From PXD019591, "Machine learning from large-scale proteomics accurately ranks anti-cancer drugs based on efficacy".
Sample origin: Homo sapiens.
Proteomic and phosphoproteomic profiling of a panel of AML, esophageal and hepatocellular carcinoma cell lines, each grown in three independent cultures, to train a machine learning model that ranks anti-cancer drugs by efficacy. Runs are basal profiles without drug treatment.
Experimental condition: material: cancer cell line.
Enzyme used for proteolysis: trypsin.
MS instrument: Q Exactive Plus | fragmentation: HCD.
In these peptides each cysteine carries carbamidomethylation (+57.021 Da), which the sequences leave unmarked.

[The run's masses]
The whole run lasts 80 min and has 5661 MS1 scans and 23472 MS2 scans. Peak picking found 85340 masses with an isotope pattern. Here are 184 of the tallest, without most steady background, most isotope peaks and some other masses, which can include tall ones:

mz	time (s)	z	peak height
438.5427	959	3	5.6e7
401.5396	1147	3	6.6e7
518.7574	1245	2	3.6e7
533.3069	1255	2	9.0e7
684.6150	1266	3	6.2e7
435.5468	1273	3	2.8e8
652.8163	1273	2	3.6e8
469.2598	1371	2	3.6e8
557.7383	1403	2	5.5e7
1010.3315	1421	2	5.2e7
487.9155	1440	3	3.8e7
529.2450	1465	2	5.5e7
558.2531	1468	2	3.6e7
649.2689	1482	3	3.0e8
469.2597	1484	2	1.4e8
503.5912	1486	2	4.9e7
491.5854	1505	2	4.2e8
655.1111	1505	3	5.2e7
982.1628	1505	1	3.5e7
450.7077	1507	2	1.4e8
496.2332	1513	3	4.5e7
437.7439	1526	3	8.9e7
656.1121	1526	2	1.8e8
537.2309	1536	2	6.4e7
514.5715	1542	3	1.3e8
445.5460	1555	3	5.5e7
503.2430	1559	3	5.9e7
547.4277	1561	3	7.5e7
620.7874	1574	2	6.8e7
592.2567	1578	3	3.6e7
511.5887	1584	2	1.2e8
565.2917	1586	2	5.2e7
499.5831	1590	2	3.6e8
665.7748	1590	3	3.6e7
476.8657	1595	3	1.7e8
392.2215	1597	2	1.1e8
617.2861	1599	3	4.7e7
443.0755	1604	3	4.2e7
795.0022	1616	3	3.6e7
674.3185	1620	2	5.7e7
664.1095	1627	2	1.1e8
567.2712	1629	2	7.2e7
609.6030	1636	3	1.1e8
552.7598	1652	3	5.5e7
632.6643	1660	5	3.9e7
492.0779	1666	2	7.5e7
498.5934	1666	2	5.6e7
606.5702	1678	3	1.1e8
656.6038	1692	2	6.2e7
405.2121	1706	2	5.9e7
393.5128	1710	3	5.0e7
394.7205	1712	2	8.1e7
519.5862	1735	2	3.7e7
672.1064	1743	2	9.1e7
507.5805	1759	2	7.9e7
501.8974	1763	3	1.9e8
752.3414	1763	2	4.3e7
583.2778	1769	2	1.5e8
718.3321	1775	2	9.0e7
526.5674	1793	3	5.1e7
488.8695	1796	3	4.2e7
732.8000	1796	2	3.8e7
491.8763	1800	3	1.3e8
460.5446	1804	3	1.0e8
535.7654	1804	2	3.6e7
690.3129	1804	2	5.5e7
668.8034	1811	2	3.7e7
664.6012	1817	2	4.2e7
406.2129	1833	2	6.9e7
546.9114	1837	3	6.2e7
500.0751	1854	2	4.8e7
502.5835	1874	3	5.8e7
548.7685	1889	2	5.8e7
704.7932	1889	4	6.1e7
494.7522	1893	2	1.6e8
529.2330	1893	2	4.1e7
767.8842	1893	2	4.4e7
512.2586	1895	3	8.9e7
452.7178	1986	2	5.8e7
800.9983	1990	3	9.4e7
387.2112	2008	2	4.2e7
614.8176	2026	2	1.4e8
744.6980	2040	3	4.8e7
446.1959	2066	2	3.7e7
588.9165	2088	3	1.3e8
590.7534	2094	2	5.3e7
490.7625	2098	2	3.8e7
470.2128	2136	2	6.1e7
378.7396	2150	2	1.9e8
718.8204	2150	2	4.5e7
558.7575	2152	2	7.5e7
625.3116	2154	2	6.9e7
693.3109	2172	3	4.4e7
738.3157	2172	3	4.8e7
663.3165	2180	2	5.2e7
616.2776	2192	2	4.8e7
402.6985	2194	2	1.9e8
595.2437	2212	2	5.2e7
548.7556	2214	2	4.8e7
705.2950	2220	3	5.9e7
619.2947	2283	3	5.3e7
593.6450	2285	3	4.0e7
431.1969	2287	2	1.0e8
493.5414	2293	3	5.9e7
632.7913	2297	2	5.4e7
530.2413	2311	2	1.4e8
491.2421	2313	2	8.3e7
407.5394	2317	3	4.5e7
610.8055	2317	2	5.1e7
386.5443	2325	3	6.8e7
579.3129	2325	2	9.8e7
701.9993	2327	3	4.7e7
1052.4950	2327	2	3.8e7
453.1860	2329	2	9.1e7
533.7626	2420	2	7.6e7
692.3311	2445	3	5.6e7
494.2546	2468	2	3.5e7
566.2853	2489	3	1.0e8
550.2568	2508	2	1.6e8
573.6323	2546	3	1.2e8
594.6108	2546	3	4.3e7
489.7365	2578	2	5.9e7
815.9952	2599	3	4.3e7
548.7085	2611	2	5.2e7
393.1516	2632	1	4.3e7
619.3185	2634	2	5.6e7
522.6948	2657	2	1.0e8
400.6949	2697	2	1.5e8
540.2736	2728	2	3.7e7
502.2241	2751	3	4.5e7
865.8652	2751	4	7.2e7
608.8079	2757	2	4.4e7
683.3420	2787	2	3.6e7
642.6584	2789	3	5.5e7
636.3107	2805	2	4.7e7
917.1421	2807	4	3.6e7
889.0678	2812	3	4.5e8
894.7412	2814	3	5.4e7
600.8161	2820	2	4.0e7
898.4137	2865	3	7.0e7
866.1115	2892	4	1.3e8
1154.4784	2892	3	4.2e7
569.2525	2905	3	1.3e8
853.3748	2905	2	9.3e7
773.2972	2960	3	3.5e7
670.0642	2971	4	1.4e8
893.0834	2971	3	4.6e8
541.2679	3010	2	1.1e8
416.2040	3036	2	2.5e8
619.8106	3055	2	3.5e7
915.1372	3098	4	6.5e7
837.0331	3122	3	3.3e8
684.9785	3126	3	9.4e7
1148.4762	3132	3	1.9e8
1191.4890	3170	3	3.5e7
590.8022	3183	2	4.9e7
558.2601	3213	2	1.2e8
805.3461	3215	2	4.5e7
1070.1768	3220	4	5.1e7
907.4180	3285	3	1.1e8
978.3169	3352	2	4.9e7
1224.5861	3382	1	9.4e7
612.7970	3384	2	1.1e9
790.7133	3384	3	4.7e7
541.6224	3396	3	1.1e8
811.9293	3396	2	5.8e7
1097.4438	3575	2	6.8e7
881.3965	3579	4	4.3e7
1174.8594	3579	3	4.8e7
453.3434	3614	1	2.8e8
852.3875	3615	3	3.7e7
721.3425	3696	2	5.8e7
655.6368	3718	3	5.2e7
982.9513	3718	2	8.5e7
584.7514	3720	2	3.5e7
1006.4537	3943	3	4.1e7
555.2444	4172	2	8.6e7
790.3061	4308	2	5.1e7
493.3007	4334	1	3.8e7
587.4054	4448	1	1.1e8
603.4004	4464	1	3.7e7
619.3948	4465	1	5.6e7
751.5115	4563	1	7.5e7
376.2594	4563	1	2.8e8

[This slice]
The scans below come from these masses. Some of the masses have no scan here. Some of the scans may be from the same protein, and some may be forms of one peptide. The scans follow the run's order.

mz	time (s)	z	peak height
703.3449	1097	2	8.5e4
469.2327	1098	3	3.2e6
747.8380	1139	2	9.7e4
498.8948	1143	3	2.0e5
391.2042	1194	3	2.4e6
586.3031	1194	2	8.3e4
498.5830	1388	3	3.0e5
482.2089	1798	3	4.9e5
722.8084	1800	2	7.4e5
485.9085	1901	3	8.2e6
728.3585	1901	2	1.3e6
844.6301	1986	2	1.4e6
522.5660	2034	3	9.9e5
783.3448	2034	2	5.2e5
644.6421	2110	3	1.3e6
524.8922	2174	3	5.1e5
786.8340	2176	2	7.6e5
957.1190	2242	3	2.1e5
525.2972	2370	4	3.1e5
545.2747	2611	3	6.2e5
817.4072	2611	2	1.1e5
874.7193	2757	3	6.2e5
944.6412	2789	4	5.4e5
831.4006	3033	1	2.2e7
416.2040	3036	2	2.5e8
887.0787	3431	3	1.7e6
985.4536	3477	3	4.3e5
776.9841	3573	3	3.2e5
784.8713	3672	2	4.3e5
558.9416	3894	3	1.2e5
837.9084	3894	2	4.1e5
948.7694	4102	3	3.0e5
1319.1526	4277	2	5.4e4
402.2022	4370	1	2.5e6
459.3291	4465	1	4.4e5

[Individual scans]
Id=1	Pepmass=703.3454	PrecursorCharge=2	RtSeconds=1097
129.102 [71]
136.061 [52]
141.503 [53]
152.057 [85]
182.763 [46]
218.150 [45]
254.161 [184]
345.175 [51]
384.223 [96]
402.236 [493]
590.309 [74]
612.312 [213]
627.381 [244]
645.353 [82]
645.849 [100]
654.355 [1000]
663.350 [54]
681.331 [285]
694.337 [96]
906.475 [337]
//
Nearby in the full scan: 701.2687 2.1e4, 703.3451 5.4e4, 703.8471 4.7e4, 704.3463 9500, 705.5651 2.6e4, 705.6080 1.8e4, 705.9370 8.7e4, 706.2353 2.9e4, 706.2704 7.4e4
Top candidate: RPATADS(+79.97)PKPSAK (confidence 90%)
Source protein: Protein ENL (MLLT1, Q03111)
Ion assignments:
129.102	y1-H2O
218.150	y2
254.161	b2
384.223	y4-H2O
402.236	y4
612.312	b6
627.381	y6
654.355	p-H3PO4²⁺
681.331	b7-H3PO4
694.337	p-H2O²⁺
906.475	b9-H3PO4

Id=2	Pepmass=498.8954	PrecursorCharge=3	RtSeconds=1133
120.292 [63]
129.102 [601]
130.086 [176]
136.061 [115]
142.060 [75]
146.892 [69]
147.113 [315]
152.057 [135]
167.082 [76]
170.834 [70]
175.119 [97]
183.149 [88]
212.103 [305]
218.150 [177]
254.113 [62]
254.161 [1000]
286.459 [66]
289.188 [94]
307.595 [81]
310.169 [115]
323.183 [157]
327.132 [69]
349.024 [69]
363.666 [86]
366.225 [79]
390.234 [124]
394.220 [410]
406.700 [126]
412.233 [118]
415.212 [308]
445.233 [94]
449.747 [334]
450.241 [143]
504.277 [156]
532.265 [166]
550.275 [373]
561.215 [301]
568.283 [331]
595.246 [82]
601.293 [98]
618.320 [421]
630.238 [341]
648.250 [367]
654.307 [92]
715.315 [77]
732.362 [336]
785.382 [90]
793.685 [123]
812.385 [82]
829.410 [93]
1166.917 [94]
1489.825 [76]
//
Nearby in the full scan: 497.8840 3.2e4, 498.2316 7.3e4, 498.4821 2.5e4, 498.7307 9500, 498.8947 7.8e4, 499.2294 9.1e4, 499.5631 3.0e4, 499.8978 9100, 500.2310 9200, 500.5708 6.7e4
Top candidate: RPS(+79.97)ASSPNNNTAAK (confidence 95%)
Source protein: Lysine-specific demethylase PHF2 (PHF2, O75151)
Ion assignments:
129.102	y1-H2O
130.086	y1-NH3
147.113	y1
212.103	internal-PN
218.150	y2
254.161	b2
289.188	y3
323.183	b3-H3PO4
390.234	y4
394.220	b4-H3PO4
406.700	y8-NH3²⁺
415.212	y8²⁺
504.277	y5
561.215	b5-H2O
568.283	b6-H3PO4
601.293	y6-NH3
618.320	y6
648.250	b6-H2O
732.362	y7
812.385	y8-NH3
829.410	y8

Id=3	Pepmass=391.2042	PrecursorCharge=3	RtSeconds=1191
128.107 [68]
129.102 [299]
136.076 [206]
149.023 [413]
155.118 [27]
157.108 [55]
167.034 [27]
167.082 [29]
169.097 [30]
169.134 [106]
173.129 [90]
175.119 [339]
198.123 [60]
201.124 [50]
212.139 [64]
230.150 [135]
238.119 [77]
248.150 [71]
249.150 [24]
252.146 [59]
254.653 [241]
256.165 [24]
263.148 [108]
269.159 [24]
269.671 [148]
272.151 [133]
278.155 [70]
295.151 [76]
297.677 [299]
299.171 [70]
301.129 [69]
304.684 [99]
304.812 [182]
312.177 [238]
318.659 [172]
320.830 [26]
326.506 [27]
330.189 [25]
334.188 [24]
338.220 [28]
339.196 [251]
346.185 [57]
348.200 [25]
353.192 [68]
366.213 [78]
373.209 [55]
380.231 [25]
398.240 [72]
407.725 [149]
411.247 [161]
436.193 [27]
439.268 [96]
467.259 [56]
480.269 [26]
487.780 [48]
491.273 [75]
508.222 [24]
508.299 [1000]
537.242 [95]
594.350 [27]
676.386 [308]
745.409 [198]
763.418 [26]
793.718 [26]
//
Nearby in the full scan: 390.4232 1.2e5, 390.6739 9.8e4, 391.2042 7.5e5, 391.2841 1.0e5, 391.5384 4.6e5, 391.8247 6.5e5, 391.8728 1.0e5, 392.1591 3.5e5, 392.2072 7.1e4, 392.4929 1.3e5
Top candidate: VTKS(+79.97)PAPVHR (confidence 99%)
Source protein: Eukaryotic translation initiation factor 4E transporter (EIF4ENIF1, Q9NRA8)
Ion assignments:
157.108	y1-H2O
169.097	internal-PA
173.129	a2
175.119	y1
201.124	b2
212.139	internal-TK-H2O
230.150	internal-TK
248.150	b5-H3PO4²⁺
254.653	y4²⁺
295.151	y2-NH3
312.177	y2
330.189	y6-NH3²⁺
334.188	internal-PVH
373.209	y7-H3PO4²⁺
398.240	b4-H3PO4
411.247	y3
487.780	y9-H3PO4²⁺
491.273	y4-NH3
508.299	y4
676.386	y6
745.409	y7-H3PO4

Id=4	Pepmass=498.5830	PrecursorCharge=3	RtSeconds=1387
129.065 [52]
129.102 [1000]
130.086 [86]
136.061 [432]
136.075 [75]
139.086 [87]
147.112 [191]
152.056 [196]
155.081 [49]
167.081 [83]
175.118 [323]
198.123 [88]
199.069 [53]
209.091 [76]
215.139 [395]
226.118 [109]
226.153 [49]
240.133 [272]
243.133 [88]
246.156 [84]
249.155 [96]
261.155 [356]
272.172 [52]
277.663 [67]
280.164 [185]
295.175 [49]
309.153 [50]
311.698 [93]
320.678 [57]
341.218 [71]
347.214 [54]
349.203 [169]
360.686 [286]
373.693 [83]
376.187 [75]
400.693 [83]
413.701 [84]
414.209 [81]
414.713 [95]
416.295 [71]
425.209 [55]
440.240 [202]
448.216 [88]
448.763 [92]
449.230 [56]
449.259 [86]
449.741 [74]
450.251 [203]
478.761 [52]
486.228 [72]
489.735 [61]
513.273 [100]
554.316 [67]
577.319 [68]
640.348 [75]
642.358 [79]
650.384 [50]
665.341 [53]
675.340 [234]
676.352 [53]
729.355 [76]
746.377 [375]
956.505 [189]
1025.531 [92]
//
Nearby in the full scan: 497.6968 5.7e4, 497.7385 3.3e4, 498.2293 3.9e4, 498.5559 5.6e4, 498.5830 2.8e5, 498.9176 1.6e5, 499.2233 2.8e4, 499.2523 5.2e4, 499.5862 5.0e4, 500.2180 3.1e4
Top candidate: LEKS(+79.97)PLAGNKDNK (confidence 99%)
Source protein: Lysine-specific demethylase PHF2 (PHF2, O75151)
Ion assignments:
129.102	y1-H2O
130.086	y1-NH3
147.112	y1
215.139	a2
243.133	b2
261.155	y2
373.693	y7²⁺
478.761	y9²⁺
513.273	y10-H3PO4²⁺
577.319	y11-H3PO4²⁺
650.384	b6-H3PO4
675.340	y6
729.355	y7-NH3
746.377	y7
956.505	y9
1025.531	y10-H3PO4

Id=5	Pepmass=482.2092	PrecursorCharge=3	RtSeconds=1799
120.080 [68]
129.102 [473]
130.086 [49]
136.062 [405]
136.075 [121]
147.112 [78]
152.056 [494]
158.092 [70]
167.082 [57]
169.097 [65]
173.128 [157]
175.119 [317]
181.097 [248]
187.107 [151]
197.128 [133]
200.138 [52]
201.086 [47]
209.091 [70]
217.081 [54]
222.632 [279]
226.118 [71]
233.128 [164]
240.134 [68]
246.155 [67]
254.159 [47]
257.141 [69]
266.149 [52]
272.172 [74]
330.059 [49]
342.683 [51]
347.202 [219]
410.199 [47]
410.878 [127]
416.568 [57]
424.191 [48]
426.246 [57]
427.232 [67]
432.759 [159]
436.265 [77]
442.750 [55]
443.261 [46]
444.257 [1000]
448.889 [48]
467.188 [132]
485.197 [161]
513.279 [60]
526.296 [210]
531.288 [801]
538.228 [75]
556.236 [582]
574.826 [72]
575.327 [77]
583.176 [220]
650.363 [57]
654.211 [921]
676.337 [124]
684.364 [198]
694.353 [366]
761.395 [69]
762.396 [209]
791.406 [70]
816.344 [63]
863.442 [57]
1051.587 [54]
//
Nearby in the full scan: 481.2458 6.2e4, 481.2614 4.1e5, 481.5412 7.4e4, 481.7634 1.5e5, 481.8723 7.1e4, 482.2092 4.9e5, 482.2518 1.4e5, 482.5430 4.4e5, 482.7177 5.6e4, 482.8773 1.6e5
Top candidate: KGS(+79.97)DDAPYSPTAR (confidence 99%)
Source protein: Lysine-specific demethylase PHF2 (PHF2, O75151)
Ion assignments:
136.075	imm Y
158.092	y1-NH3
169.097	b2-NH3
175.119	y1
222.632	y4²⁺
246.155	y2
257.141	y5-H2O²⁺
266.149	y5²⁺
347.202	y3
426.246	y4-H2O
427.232	y4-NH3
444.257	y4
485.197	b5-H3PO4
513.279	y5-H2O
531.288	y5
556.236	b6-H3PO4
583.176	b5
654.211	b6
676.337	y6-H2O
694.353	y6
791.406	y7
816.344	b8-H3PO4

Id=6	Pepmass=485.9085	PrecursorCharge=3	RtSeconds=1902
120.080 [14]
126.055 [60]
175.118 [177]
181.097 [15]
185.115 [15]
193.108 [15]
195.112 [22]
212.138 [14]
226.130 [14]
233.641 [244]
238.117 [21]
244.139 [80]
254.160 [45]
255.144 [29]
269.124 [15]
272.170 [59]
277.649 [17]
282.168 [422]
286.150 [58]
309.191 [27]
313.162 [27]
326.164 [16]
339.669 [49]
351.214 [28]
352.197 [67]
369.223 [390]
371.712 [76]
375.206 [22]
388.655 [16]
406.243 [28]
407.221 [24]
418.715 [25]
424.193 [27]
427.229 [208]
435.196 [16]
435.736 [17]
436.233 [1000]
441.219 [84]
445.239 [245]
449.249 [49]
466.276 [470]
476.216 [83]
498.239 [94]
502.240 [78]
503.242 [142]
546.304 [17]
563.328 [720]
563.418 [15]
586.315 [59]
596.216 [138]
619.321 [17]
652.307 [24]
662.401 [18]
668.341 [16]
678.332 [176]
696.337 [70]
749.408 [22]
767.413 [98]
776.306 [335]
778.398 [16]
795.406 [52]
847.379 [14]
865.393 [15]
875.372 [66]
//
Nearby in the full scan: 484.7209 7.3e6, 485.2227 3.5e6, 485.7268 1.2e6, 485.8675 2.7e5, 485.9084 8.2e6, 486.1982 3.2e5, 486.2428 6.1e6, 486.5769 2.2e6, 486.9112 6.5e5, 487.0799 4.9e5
Top candidate: RSS(+79.97)QGPTVPPPPR (confidence 90%); alternatively RS(+79.97)SQGPTVPPPPR (confidence 10%)
Source protein: Transmembrane protein 163 (TMEM163, Q8TC26)
Ion assignments for the leading candidate:
175.118	y1
185.115	y3²⁺
195.112	internal-PP
226.130	b2-H2O
233.641	y4²⁺
244.139	b2
254.160	y2-H2O
255.144	y2-NH3
272.170	y2
282.168	y5²⁺
313.162	b3-H3PO4
351.214	y3-H2O
352.197	y3-NH3
369.223	y3
388.655	b7-H2O²⁺
441.219	b4-H3PO4
449.249	y4-NH3
466.276	y4
498.239	b5-H3PO4
546.304	y5-NH3
563.328	y5
596.216	b5
662.401	y6
696.337	b7-H3PO4
776.306	b7-H2O
795.406	b8-H3PO4
875.372	b8-H2O

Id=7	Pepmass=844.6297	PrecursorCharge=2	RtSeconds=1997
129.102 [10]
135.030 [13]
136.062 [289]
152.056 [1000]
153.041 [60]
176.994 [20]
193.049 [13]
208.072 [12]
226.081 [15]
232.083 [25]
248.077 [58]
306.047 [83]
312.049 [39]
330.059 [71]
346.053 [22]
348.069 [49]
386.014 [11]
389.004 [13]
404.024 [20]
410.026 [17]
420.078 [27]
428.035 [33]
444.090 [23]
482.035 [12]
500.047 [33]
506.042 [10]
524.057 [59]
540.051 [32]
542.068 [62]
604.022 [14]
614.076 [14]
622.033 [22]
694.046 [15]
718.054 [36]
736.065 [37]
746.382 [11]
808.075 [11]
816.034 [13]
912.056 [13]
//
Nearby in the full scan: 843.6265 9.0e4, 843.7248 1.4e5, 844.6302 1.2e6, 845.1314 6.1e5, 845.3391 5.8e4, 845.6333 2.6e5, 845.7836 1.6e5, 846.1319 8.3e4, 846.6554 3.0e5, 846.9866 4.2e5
Top candidate: unidentified

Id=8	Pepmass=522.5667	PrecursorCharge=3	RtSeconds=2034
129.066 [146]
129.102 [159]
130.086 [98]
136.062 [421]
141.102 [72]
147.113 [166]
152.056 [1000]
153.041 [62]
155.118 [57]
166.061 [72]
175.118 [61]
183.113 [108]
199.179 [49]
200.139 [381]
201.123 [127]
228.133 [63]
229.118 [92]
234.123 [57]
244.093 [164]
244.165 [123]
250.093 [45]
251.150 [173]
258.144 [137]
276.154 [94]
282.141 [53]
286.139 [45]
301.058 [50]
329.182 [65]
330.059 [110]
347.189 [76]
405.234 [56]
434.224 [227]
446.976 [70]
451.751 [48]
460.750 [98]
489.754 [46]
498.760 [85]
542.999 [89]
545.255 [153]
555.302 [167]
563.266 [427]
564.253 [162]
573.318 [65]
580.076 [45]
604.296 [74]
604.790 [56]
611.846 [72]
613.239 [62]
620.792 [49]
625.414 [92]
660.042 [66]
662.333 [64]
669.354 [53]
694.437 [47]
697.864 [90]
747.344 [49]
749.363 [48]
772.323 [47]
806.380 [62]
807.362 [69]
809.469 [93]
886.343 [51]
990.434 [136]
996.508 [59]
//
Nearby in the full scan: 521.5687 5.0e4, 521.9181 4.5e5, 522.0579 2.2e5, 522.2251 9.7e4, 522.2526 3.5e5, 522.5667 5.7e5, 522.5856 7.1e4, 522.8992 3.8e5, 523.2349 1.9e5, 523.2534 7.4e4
Top candidate: NIIHGS(+79.97)DSVESAEK (confidence 95%)
Source protein: Nucleoside diphosphate kinase A (NME1, P15531)
Ion assignments:
129.102	y1-H2O
130.086	y1-NH3
147.113	y1
200.139	a2
228.133	b2
258.144	y2-H2O
276.154	y2
329.182	y3-H2O
347.189	y3
434.224	y4
545.255	y5-H2O
563.266	y5
564.253	y11-H3PO4²⁺
613.239	y11²⁺
620.792	y12-H3PO4²⁺
662.333	y6
749.363	y7
806.380	b8-H3PO4
886.343	b8-H2O
990.434	y10-H3PO4

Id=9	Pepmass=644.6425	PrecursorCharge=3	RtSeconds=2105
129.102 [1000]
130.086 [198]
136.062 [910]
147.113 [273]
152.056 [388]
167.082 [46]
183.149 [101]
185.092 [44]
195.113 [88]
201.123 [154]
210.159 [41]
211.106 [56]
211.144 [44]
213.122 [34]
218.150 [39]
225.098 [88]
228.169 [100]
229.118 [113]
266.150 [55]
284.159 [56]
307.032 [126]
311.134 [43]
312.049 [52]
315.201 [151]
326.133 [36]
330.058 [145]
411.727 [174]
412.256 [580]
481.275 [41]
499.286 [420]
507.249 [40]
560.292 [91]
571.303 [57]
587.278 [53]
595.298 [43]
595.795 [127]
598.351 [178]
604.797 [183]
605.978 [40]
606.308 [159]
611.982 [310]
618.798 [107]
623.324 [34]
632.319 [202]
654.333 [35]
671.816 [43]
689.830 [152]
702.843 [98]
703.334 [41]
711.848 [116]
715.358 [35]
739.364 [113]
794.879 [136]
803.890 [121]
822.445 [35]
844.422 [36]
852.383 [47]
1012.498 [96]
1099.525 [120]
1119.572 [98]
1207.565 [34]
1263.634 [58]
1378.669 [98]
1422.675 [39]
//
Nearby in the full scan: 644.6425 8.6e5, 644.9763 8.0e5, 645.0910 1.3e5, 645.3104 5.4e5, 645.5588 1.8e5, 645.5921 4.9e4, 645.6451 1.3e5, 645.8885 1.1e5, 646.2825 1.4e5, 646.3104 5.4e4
Top candidate: KVEVDGSLS(+79.97)DSHVSPPAK (confidence 99%)
Source protein: ATPase family AAA domain-containing protein 2B (ATAD2B, Q9ULI0)
Ion assignments:
129.102	y1-H2O
130.086	y1-NH3
147.113	y1
167.082	internal-SP-H2O
185.092	internal-SP
195.113	internal-PP
201.123	y2-NH3
210.159	b2-H2O
211.106	internal-VE-H2O
211.144	b2-NH3
218.150	y2
225.098	internal-SH
228.169	b2
229.118	internal-VE
266.150	internal-PPA
284.159	internal-VSP
315.201	y3
411.727	y8²⁺
412.256	y4
481.275	y5-H2O
499.286	y5
560.292	y11-H3PO4²⁺
571.303	b5
598.351	y6
611.982	p-H3PO4³⁺
618.798	b12-H3PO4²⁺
632.319	y13-H3PO4²⁺
689.830	y14-H3PO4²⁺
711.848	b14-H3PO4²⁺
715.358	b7
739.364	y15-H3PO4²⁺
803.890	y16-H3PO4²⁺
822.445	y8
844.422	b17-H3PO4²⁺
1012.498	b10-H3PO4
1099.525	b11-H3PO4
1119.572	y11-H3PO4
1263.634	y13-H3PO4
1378.669	y14-H3PO4
1422.675	b14-H3PO4

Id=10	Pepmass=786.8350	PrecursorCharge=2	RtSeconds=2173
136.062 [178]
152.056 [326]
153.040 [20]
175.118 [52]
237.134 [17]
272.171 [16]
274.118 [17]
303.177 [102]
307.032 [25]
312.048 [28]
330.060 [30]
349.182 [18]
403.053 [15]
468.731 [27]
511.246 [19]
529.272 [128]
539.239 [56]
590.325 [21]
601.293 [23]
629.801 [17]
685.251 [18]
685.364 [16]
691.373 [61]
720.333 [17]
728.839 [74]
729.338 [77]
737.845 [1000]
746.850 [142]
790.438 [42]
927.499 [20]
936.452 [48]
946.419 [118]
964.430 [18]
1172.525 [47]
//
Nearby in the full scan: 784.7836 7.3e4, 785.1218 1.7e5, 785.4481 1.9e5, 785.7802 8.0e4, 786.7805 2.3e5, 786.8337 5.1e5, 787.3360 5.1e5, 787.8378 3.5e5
Top candidate: S(+79.97)FGGGCHVTAAVSSR (confidence 99%)
Source protein: Eukaryotic translation initiation factor 4E transporter (EIF4ENIF1, Q9NRA8)
Ion assignments:
175.118	y1
237.134	internal-HV
274.118	b3-H3PO4
349.182	y3
590.325	y6
601.293	y12²⁺
629.801	y13²⁺
685.251	b7-H3PO4
691.373	y7
737.845	p-H3PO4²⁺
790.438	y8
927.499	y9

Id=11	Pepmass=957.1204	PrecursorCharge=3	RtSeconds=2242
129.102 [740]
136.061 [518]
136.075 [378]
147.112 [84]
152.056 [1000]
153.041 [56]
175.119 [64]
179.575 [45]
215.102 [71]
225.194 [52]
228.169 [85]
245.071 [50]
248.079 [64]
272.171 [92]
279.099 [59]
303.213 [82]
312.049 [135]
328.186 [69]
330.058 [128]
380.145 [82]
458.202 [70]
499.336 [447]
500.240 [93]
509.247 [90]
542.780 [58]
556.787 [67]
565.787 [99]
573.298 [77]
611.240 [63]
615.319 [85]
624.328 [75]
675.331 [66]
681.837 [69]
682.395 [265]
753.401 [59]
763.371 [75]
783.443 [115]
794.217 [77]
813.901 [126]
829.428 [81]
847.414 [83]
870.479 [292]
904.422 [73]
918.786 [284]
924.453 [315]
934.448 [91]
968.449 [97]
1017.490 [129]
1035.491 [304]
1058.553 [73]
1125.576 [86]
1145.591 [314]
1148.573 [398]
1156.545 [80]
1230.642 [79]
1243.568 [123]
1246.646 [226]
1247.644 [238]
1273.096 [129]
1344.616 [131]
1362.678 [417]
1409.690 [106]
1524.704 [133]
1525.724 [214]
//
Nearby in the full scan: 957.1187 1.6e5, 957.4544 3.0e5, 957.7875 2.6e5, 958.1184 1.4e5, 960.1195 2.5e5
Top candidate: KVTGTEGSSSTLVDYTSTSSTGGS(+79.97)PVRK (confidence 99%)
Source protein: E3 ubiquitin-protein ligase RBBP6 (RBBP6, Q7Z6E9)
Ion assignments:
129.102	y1-H2O
136.075	imm Y
147.112	y1
215.102	internal-VD
228.169	b2
279.099	internal-DY
303.213	y2
328.186	internal-LVD
380.145	internal-DYT
499.336	y4
509.247	b11-H2O²⁺
565.787	b12-H2O²⁺
573.298	y12-H3PO4²⁺
615.319	b13-H2O²⁺
624.328	b13²⁺
681.837	b14²⁺
682.395	y7-H3PO4
763.371	b15²⁺
783.443	y8-H3PO4
813.901	b16²⁺
847.414	b9
870.479	y9-H3PO4
924.453	p-H3PO4³⁺
934.448	b10
968.449	y9
1017.490	b11-H2O
1035.491	b11
1058.553	y11-H3PO4
1145.591	y12-H3PO4
1148.573	b12
1156.545	y11
1243.568	y12
1246.646	y13-H3PO4
1247.644	b13
1344.616	y13
1362.678	b14
1409.690	y14-H3PO4
1524.704	y15-H3PO4
1525.724	b15

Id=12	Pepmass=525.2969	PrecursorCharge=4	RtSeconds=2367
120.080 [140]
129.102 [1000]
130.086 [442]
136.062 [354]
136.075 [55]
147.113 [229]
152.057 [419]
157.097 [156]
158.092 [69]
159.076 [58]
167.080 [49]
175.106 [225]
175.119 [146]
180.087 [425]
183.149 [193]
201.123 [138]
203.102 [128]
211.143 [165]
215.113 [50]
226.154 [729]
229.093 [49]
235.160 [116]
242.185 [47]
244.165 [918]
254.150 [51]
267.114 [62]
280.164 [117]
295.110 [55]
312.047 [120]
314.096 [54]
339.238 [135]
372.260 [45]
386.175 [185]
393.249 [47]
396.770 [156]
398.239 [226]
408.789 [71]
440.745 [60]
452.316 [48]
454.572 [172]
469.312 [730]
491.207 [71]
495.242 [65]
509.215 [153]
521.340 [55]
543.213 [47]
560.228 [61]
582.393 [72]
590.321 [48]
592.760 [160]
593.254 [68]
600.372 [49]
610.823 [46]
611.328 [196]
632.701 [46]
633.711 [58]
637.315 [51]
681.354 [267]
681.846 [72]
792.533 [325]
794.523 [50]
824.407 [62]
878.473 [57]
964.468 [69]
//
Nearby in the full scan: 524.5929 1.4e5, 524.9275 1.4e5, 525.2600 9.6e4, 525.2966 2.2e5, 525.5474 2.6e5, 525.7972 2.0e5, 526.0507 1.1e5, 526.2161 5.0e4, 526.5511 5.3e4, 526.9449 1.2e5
Top candidate: TTNNEKS(+79.97)PIIKPLIPKPK (confidence 90%)
Source protein: WD repeat and HMG-box DNA-binding protein 1 (WDHD1, O75717)
Ion assignments:
129.102	y1-H2O
130.086	y1-NH3
147.113	y1
175.106	a2
203.102	b2
226.154	y2-H2O
235.160	y4²⁺
244.165	y2
339.238	internal-IKP
372.260	y3
396.770	y7²⁺
469.312	y4
560.228	b5
582.393	y5
632.701	y16³⁺
792.533	y7

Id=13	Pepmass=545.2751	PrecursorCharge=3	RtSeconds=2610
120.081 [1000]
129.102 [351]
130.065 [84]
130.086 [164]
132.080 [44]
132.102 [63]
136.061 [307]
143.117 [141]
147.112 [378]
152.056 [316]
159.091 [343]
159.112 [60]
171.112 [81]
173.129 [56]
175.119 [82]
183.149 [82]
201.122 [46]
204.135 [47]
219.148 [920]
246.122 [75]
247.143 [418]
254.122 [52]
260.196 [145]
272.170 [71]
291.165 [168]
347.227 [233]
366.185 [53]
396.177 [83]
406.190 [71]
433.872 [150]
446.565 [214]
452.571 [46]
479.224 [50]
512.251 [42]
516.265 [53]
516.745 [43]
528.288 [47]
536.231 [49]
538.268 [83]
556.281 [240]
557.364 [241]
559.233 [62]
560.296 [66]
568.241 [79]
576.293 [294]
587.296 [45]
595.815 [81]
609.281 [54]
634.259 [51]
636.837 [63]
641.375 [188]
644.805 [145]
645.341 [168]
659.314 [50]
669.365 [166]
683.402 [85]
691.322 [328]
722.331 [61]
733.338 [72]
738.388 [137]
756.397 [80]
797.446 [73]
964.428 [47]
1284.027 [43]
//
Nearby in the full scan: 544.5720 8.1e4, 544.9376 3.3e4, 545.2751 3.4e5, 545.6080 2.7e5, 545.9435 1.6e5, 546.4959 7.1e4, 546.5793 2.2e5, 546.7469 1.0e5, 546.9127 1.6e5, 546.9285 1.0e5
Top candidate: VFVAANHNGS(+79.97)PLSIK (confidence 99%)
Source protein: Uridine 5'-monophosphate synthase (UMPS, P11172)
Ion assignments:
120.081	imm F
129.102	y1-H2O
130.086	y1-NH3
143.117	internal-VA-CO
147.112	y1
171.112	internal-VA
173.129	internal-LS-CO
201.122	internal-LS
219.148	a2
247.143	b2
260.196	y2
347.227	y3
512.251	y14³⁺
516.745	y9²⁺
557.364	y5
560.296	y11-H3PO4²⁺
595.815	y12-H3PO4²⁺
609.281	y11²⁺
644.805	y12²⁺
683.402	y7-H3PO4
797.446	y8-H3PO4

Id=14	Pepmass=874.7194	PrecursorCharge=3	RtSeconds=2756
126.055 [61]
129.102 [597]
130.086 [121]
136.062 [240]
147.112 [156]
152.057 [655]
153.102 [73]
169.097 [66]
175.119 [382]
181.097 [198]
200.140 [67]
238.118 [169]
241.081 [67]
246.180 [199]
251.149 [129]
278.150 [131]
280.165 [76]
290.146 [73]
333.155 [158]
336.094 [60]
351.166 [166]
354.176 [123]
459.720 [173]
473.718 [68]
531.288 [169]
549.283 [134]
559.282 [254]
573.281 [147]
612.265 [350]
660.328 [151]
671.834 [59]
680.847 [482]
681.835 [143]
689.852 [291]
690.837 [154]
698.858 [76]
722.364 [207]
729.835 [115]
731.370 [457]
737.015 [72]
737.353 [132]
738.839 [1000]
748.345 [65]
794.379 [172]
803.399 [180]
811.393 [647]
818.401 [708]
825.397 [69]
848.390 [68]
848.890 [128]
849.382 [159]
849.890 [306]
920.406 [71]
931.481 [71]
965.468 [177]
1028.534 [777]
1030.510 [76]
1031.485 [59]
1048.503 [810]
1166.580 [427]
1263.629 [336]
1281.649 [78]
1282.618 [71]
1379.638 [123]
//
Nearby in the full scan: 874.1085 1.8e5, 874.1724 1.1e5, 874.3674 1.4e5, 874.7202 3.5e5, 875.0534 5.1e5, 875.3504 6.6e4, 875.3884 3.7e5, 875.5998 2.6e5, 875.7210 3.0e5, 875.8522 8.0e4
Top candidate: KAPAGQEEPGT(+79.97)PPSS(+79.97)PLSAEQLDR (confidence 95%)
Source protein: Uracil-DNA glycosylase (UNG, P13051)
Ion assignments:
169.097	internal-AP
175.119	y1
200.140	b2
280.165	b3-NH3
290.146	y2
336.094	internal-PGT(+79.97)
354.176	internal-PAGQ
531.288	y4
549.283	y10-H3PO4²⁺
573.281	b12-H3PO4²⁺
612.265	internal-PAGQEE
660.328	y5
689.852	y13-H3PO4²⁺
729.835	y13-H2O²⁺
731.370	y6
738.839	y13²⁺
811.393	b8
818.401	y7
931.481	y8
965.468	b10
1028.534	y9
1048.503	b11-H3PO4
1281.649	y12-H3PO4

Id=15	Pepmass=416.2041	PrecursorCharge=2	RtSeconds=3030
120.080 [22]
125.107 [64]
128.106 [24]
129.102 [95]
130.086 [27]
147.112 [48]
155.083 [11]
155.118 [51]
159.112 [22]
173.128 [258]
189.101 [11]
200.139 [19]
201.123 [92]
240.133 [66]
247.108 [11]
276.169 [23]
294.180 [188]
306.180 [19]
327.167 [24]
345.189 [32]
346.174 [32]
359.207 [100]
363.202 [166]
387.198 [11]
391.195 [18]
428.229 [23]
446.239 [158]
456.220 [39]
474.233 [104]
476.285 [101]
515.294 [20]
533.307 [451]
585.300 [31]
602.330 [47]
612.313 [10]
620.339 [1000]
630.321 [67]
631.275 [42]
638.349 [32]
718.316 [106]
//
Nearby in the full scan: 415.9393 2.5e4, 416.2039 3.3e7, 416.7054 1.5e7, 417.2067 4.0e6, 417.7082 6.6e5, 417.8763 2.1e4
Top candidate: LSGLS(+79.97)FK (confidence 99%)
Source protein: MARCKS-related protein (MARCKSL1, P49006)
Ion assignments:
120.080	imm F
129.102	y1-H2O
130.086	y1-NH3
147.112	y1
173.128	a2
201.123	b2
240.133	b3-H2O
276.169	y2-H2O
294.180	y2
363.202	y3-H3PO4
476.285	y4-H3PO4
533.307	y5-H3PO4
620.339	y6-H3PO4
718.316	y6

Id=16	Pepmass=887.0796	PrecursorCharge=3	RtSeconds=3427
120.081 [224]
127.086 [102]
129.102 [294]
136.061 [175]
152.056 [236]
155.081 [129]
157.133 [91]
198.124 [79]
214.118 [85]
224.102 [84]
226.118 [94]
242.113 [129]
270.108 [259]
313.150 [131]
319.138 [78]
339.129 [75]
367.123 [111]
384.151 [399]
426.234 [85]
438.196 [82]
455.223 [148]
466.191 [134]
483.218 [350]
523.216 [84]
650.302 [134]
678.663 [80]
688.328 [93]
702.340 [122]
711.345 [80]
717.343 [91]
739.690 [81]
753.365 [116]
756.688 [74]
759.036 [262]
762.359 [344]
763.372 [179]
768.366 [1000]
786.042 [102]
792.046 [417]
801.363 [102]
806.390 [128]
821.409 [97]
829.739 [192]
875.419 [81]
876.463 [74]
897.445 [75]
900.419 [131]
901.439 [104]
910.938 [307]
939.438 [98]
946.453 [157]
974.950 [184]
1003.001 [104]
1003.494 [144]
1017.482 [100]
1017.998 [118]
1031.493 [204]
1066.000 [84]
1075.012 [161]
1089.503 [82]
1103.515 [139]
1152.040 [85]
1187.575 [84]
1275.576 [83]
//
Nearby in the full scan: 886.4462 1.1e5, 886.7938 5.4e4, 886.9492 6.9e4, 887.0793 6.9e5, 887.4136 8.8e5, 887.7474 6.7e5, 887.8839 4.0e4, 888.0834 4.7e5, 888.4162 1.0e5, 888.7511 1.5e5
Top candidate: no confident match

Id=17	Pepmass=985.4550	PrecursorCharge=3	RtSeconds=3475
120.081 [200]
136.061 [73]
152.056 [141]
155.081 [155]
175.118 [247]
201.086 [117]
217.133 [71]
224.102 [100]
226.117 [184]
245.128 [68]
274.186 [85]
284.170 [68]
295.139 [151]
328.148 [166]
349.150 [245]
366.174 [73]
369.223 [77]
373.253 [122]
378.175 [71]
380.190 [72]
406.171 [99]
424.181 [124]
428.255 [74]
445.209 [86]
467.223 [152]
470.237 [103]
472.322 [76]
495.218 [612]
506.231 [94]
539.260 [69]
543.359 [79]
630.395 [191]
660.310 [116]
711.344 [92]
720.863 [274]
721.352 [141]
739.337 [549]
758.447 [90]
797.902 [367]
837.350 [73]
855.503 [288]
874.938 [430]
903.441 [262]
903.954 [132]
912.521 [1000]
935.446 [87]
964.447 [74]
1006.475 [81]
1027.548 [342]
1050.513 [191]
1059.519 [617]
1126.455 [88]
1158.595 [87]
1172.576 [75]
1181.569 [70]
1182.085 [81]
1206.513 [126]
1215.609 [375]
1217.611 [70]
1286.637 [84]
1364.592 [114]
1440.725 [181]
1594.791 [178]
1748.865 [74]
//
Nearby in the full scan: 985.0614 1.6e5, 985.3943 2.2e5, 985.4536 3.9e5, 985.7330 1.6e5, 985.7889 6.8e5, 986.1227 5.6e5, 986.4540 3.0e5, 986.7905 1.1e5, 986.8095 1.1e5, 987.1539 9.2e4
Top candidate: AES(+79.97)PGAPFPGASGPGPGPGAGMDGPGASAVVVR (confidence 99%)
Source protein: SH3 and multiple ankyrin repeat domains protein 3 (SHANK3, Q9BYB0)
Ion assignments:
120.081	imm F
155.081	internal-PG
175.118	y1
201.086	b2
217.133	internal-PF-CO
226.117	internal-PGA
245.128	internal-PF
274.186	y2
373.253	y3
380.190	internal-PGPGA
424.181	b5-H3PO4
428.255	y9²⁺
467.223	internal-PGASGP
470.237	internal-PGAPF
472.322	y4
495.218	b6-H3PO4
543.359	y5
630.395	y6
720.863	y16²⁺
739.337	b8-H3PO4
758.447	y8
797.902	y18²⁺
855.503	y9
874.938	y20²⁺
903.441	y21²⁺
912.521	y10
964.447	b11-H3PO4
1027.548	y11
1050.513	y25-H2O²⁺
1059.519	y25²⁺
1158.595	y12
1172.576	y27-H2O²⁺
1181.569	y27²⁺
1215.609	y13
1286.637	y14
1440.725	y16
1594.791	y18
1748.865	y20

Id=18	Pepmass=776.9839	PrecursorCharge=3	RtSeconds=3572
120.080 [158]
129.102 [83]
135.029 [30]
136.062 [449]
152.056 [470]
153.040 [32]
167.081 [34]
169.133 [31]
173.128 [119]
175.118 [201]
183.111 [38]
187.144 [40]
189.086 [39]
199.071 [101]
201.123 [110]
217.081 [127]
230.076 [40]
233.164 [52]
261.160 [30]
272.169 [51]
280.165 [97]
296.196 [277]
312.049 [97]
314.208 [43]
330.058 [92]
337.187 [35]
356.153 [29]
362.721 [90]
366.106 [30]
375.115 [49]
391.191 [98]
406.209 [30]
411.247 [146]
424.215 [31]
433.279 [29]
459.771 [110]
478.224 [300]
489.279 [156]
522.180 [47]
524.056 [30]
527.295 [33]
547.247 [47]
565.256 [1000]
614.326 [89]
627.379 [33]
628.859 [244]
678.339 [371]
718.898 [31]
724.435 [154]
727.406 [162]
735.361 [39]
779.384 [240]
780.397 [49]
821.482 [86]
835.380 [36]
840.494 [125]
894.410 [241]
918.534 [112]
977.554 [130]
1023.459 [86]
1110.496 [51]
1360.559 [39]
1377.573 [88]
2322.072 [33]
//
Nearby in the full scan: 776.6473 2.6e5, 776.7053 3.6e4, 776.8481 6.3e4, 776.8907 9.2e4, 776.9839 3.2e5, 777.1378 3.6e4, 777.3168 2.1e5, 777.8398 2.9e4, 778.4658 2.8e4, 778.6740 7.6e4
Top candidate: LSLFSDGDSS(+79.97)ESEDTLSSSER via the M+1 peak (confidence 50%); alternatively LSLFSDGDS(+79.97)SESEDTLSSSER via the M+1 peak (confidence 40%)
Source protein: Serine/threonine-protein kinase VRK3 (VRK3, Q8IV63)
Ion assignments for the leading candidate:
120.080	imm F
173.128	a2
175.118	y1
183.111	b2-H2O
189.086	internal-ES-CO
199.071	internal-ES-H2O
201.123	b2
217.081	internal-ES
233.164	internal-LF-CO
261.160	internal-LF
296.196	b3-H2O
314.208	b3
375.115	internal-SDGD
391.191	y3
478.224	y4
547.247	y5-H2O
565.256	y5
678.339	y6
779.384	y7
835.380	b8
894.410	y8
1023.459	y9
1110.496	y10

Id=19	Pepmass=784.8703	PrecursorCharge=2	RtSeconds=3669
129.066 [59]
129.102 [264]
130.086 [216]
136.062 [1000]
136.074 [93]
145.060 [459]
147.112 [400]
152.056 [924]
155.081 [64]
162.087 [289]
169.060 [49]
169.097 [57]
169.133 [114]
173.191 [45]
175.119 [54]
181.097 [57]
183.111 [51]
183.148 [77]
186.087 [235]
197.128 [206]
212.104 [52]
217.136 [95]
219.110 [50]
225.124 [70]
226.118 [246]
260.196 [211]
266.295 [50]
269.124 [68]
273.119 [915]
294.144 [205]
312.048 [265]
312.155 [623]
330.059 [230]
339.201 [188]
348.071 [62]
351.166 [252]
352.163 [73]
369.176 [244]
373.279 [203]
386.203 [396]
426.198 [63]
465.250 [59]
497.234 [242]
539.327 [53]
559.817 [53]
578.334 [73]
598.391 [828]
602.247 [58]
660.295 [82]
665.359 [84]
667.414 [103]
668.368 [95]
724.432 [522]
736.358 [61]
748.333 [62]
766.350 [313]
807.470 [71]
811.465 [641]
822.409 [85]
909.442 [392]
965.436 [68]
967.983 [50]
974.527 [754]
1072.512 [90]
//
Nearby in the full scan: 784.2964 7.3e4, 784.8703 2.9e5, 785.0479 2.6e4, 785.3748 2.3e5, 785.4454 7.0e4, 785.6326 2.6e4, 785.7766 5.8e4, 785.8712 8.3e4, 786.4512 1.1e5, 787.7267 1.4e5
Top candidate: (-17.03)-QISGQYSGS(+79.97)PQLLK (confidence 99%)
Source protein: Dedicator of cytokinesis protein 7 (DOCK7, Q96N67)
Ion assignments:
129.102	y1-H2O
130.086	y1-NH3
136.074	imm Y
145.060	internal-SG
147.112	y1
186.087	internal-GQ
197.128	a2
225.124	b2
226.118	internal-PQ
260.196	y2
273.119	internal-SGQ
294.144	b3-H2O
312.155	b3
339.201	internal-PQL
351.166	b4-H2O
369.176	b4
373.279	y3
386.203	internal-ISGQ
497.234	b5
598.391	y5
660.295	b6
667.414	y6-H3PO4
724.432	y7-H3PO4
811.465	y8-H3PO4
822.409	y7
909.442	y8
974.527	y9-H3PO4
1072.512	y9

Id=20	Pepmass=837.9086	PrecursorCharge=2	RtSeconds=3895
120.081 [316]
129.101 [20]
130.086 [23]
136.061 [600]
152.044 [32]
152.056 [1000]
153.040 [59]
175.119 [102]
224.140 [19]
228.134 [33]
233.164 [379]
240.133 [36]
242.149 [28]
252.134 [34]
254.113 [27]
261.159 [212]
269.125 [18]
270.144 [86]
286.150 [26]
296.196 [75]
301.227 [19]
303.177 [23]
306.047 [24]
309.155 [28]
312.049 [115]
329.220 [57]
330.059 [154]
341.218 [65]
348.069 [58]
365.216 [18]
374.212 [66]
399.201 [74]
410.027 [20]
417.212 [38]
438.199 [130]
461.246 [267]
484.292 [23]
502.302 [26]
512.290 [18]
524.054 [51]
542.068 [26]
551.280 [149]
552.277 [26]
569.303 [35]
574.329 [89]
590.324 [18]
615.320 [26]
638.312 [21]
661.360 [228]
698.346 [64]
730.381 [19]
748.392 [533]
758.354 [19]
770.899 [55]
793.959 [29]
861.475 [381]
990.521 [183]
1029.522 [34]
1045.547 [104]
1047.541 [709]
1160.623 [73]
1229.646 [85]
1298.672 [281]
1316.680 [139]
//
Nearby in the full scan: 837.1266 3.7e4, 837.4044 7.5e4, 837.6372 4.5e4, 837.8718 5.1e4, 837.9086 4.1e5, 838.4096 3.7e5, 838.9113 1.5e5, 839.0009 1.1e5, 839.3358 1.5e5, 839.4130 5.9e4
Top candidate: LFSS(+79.97)LGELSSISAQR (confidence 90%); alternatively LFS(+79.97)SLGELSSISAQR (confidence 10%)
Source protein: SH3 and multiple ankyrin repeat domains protein 3 (SHANK3, Q9BYB0)
Ion assignments for the leading candidate:
120.081	imm F
175.119	y1
233.164	a2
261.159	b2
286.150	y2-NH3
303.177	y2
374.212	y3
417.212	b4-H3PO4
461.246	y4
574.329	y5
615.320	y12-H3PO4²⁺
661.360	y6
730.381	y7-H2O
748.392	y7
861.475	y8
990.521	y9
1029.522	y10-H2O
1047.541	y10
1160.623	y11
1229.646	y12-H3PO4
1316.680	y13-H3PO4

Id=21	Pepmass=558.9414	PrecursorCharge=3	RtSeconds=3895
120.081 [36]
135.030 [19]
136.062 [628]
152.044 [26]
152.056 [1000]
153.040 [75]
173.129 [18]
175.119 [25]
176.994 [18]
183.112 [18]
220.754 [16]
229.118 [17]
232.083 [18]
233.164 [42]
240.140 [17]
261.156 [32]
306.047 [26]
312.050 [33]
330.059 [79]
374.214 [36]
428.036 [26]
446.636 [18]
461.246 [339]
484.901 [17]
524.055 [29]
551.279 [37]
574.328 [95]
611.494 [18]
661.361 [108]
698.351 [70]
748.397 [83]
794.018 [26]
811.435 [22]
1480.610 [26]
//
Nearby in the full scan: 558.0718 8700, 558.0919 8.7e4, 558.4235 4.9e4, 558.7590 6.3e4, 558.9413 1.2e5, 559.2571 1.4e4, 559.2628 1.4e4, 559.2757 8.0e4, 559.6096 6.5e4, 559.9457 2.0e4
Same neutral mass as scan 20, in a different charge state and at about the same time. Recurring here: scan 20's b2, y1, y3, y4, y5, y6 and y7.
Top candidate: LFSS(+79.97)LGELSSISAQR (confidence 55%); alternatively LFS(+79.97)SLGELSSISAQR (confidence 40%)
Source protein: SH3 and multiple ankyrin repeat domains protein 3 (SHANK3, Q9BYB0)
Ion assignments for the leading candidate:
120.081	imm F
175.119	y1
233.164	a2
261.156	b2
374.214	y3
461.246	y4
574.328	y5
661.361	y6
748.397	y7

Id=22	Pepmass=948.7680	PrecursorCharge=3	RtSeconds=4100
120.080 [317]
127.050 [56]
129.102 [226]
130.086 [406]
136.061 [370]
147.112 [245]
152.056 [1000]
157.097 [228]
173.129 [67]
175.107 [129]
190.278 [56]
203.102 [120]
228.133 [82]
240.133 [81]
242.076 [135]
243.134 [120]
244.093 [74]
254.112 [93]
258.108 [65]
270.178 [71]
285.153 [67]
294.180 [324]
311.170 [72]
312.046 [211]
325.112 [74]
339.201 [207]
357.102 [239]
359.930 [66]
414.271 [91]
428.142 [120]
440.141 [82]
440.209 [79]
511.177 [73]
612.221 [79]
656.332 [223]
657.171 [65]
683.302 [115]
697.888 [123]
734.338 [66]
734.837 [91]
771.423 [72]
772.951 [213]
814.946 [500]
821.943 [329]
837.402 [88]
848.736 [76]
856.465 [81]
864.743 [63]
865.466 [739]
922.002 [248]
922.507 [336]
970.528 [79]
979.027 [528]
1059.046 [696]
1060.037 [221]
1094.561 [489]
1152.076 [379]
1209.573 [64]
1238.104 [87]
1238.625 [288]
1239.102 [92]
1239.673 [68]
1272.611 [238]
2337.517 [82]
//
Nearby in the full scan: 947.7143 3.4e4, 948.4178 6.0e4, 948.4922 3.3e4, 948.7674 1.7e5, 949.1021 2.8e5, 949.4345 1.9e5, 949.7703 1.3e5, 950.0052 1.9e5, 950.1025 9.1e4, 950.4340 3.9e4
Top candidate: TTS(+79.97)GDDACNLTSFRPATLTVTNFFK (confidence 98%)
Source protein: Dedicator of cytokinesis protein 7 (DOCK7, Q96N67)
Ion assignments:
120.080	imm F
129.102	y1-H2O
130.086	y1-NH3
147.112	y1
175.107	a2
203.102	b2
228.133	internal-NL
294.180	y2
656.332	y5
657.171	b6
697.888	y12²⁺
771.423	y13²⁺
814.946	y14²⁺
856.465	y7
865.466	y15²⁺
922.002	y16²⁺
922.507	y16²⁺+i
970.528	y17-NH3²⁺
979.027	y17²⁺
1059.046	y18²⁺
1094.561	y19²⁺
1152.076	y20²⁺
1209.573	y21²⁺
1238.104	y22²⁺
1272.611	y23-H3PO4²⁺

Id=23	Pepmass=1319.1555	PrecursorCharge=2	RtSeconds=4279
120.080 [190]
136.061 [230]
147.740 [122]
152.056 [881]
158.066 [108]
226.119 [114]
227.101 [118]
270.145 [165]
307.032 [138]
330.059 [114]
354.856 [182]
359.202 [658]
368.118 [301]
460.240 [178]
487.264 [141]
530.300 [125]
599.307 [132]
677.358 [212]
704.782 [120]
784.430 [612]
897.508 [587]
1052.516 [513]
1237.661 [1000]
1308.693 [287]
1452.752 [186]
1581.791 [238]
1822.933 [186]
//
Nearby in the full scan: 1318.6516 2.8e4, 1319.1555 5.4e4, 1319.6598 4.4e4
Top candidate: S(+79.97)TVFLSVGAIEGSAPGADLPSLQPSR via the M+1 peak (confidence 50%); alternatively ST(+79.97)VFLSVGAIEGSAPGADLPSLQPSR via the M+1 peak (confidence 25%); alternatively STVFLS(+79.97)VGAIEGSAPGADLPSLQPSR via the M+1 peak (confidence 15%)
Source protein: SH3 and multiple ankyrin repeat domains protein 3 (SHANK3, Q9BYB0)
Ion assignments for the leading candidate:
120.080	imm F
226.119	internal-QP
270.145	b3-H3PO4
359.202	y3
368.118	b3
487.264	y4
530.300	b5-H3PO4
784.430	y7
897.508	y8
1237.661	y12
1308.693	y13
1452.752	y15
1581.791	y16
1822.933	y19

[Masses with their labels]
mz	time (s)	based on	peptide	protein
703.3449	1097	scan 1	RPATADS(+79.97)PKPSAK	MLLT1
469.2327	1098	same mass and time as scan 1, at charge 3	RPATADS(+79.97)PKPSAK	MLLT1
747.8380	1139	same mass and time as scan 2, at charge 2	RPS(+79.97)ASSPNNNTAAK	PHF2
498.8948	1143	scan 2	RPS(+79.97)ASSPNNNTAAK	PHF2
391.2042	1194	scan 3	VTKS(+79.97)PAPVHR	EIF4ENIF1
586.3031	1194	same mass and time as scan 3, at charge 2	VTKS(+79.97)PAPVHR	EIF4ENIF1
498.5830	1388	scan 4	LEKS(+79.97)PLAGNKDNK	PHF2
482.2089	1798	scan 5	KGS(+79.97)DDAPYSPTAR	PHF2
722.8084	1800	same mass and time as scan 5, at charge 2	KGS(+79.97)DDAPYSPTAR	PHF2
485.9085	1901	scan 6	RSS(+79.97)QGPTVPPPPR (site uncertain)	TMEM163
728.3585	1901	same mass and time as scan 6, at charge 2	RSS(+79.97)QGPTVPPPPR (site uncertain)	TMEM163
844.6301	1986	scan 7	no label	-
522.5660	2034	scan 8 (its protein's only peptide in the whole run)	NIIHGS(+79.97)DSVESAEK	NME1 (rests on one peptide)
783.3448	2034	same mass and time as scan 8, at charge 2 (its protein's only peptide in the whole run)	NIIHGS(+79.97)DSVESAEK	NME1 (rests on one peptide)
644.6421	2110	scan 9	KVEVDGSLS(+79.97)DSHVSPPAK	ATAD2B
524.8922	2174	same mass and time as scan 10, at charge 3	S(+79.97)FGGGCHVTAAVSSR	EIF4ENIF1
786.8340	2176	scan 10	S(+79.97)FGGGCHVTAAVSSR	EIF4ENIF1
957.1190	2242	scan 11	KVTGTEGSSSTLVDYTSTSSTGGS(+79.97)PVRK	RBBP6
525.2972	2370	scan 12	TTNNEKS(+79.97)PIIKPLIPKPK	WDHD1
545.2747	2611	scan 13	VFVAANHNGS(+79.97)PLSIK	UMPS
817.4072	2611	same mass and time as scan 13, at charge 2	VFVAANHNGS(+79.97)PLSIK	UMPS
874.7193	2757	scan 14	KAPAGQEEPGT(+79.97)PPSS(+79.97)PLSAEQLDR	UNG
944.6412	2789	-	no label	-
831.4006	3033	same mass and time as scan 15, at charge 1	LSGLS(+79.97)FK	MARCKSL1
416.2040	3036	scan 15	LSGLS(+79.97)FK	MARCKSL1
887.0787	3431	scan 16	no label	-
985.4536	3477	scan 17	AES(+79.97)PGAPFPGASGPGPGPGAGMDGPGASAVVVR	SHANK3
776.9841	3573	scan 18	LSLFSDGDSS(+79.97)ESEDTLSSSER via the M+1 peak (site uncertain)	VRK3
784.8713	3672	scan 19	(-17.03)-QISGQYSGS(+79.97)PQLLK	DOCK7
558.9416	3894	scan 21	LFSS(+79.97)LGELSSISAQR (site uncertain)	SHANK3
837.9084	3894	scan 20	LFSS(+79.97)LGELSSISAQR (site uncertain)	SHANK3
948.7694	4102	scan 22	TTS(+79.97)GDDACNLTSFRPATLTVTNFFK	DOCK7
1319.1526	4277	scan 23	S(+79.97)TVFLSVGAIEGSAPGADLPSLQPSR via the M+1 peak (site uncertain)	SHANK3
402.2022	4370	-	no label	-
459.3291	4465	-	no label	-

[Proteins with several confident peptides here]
- Scans 2, 4 and 5: 3 peptides of Lysine-specific demethylase PHF2 (PHF2, O75151). These scans cover residues 622-634, 897-909 and 1054-1067 of its 1096 residues.
- Scans 3 and 10: 2 peptides of Eukaryotic translation initiation factor 4E transporter (EIF4ENIF1, Q9NRA8). These scans cover residues 120-134 and 667-676 of its 985 residues.
- Scans 17, 20, 21 and 23: 3 peptides of SH3 and multiple ankyrin repeat domains protein 3 (SHANK3, Q9BYB0). These scans cover residues 55-87, 1101-1126 and 1611-1625 of its 1806 residues.
- Scans 19 and 22: 2 peptides of Dedicator of cytokinesis protein 7 (DOCK7, Q96N67). These scans cover residues 22-35 and 450-474 of its 2140 residues.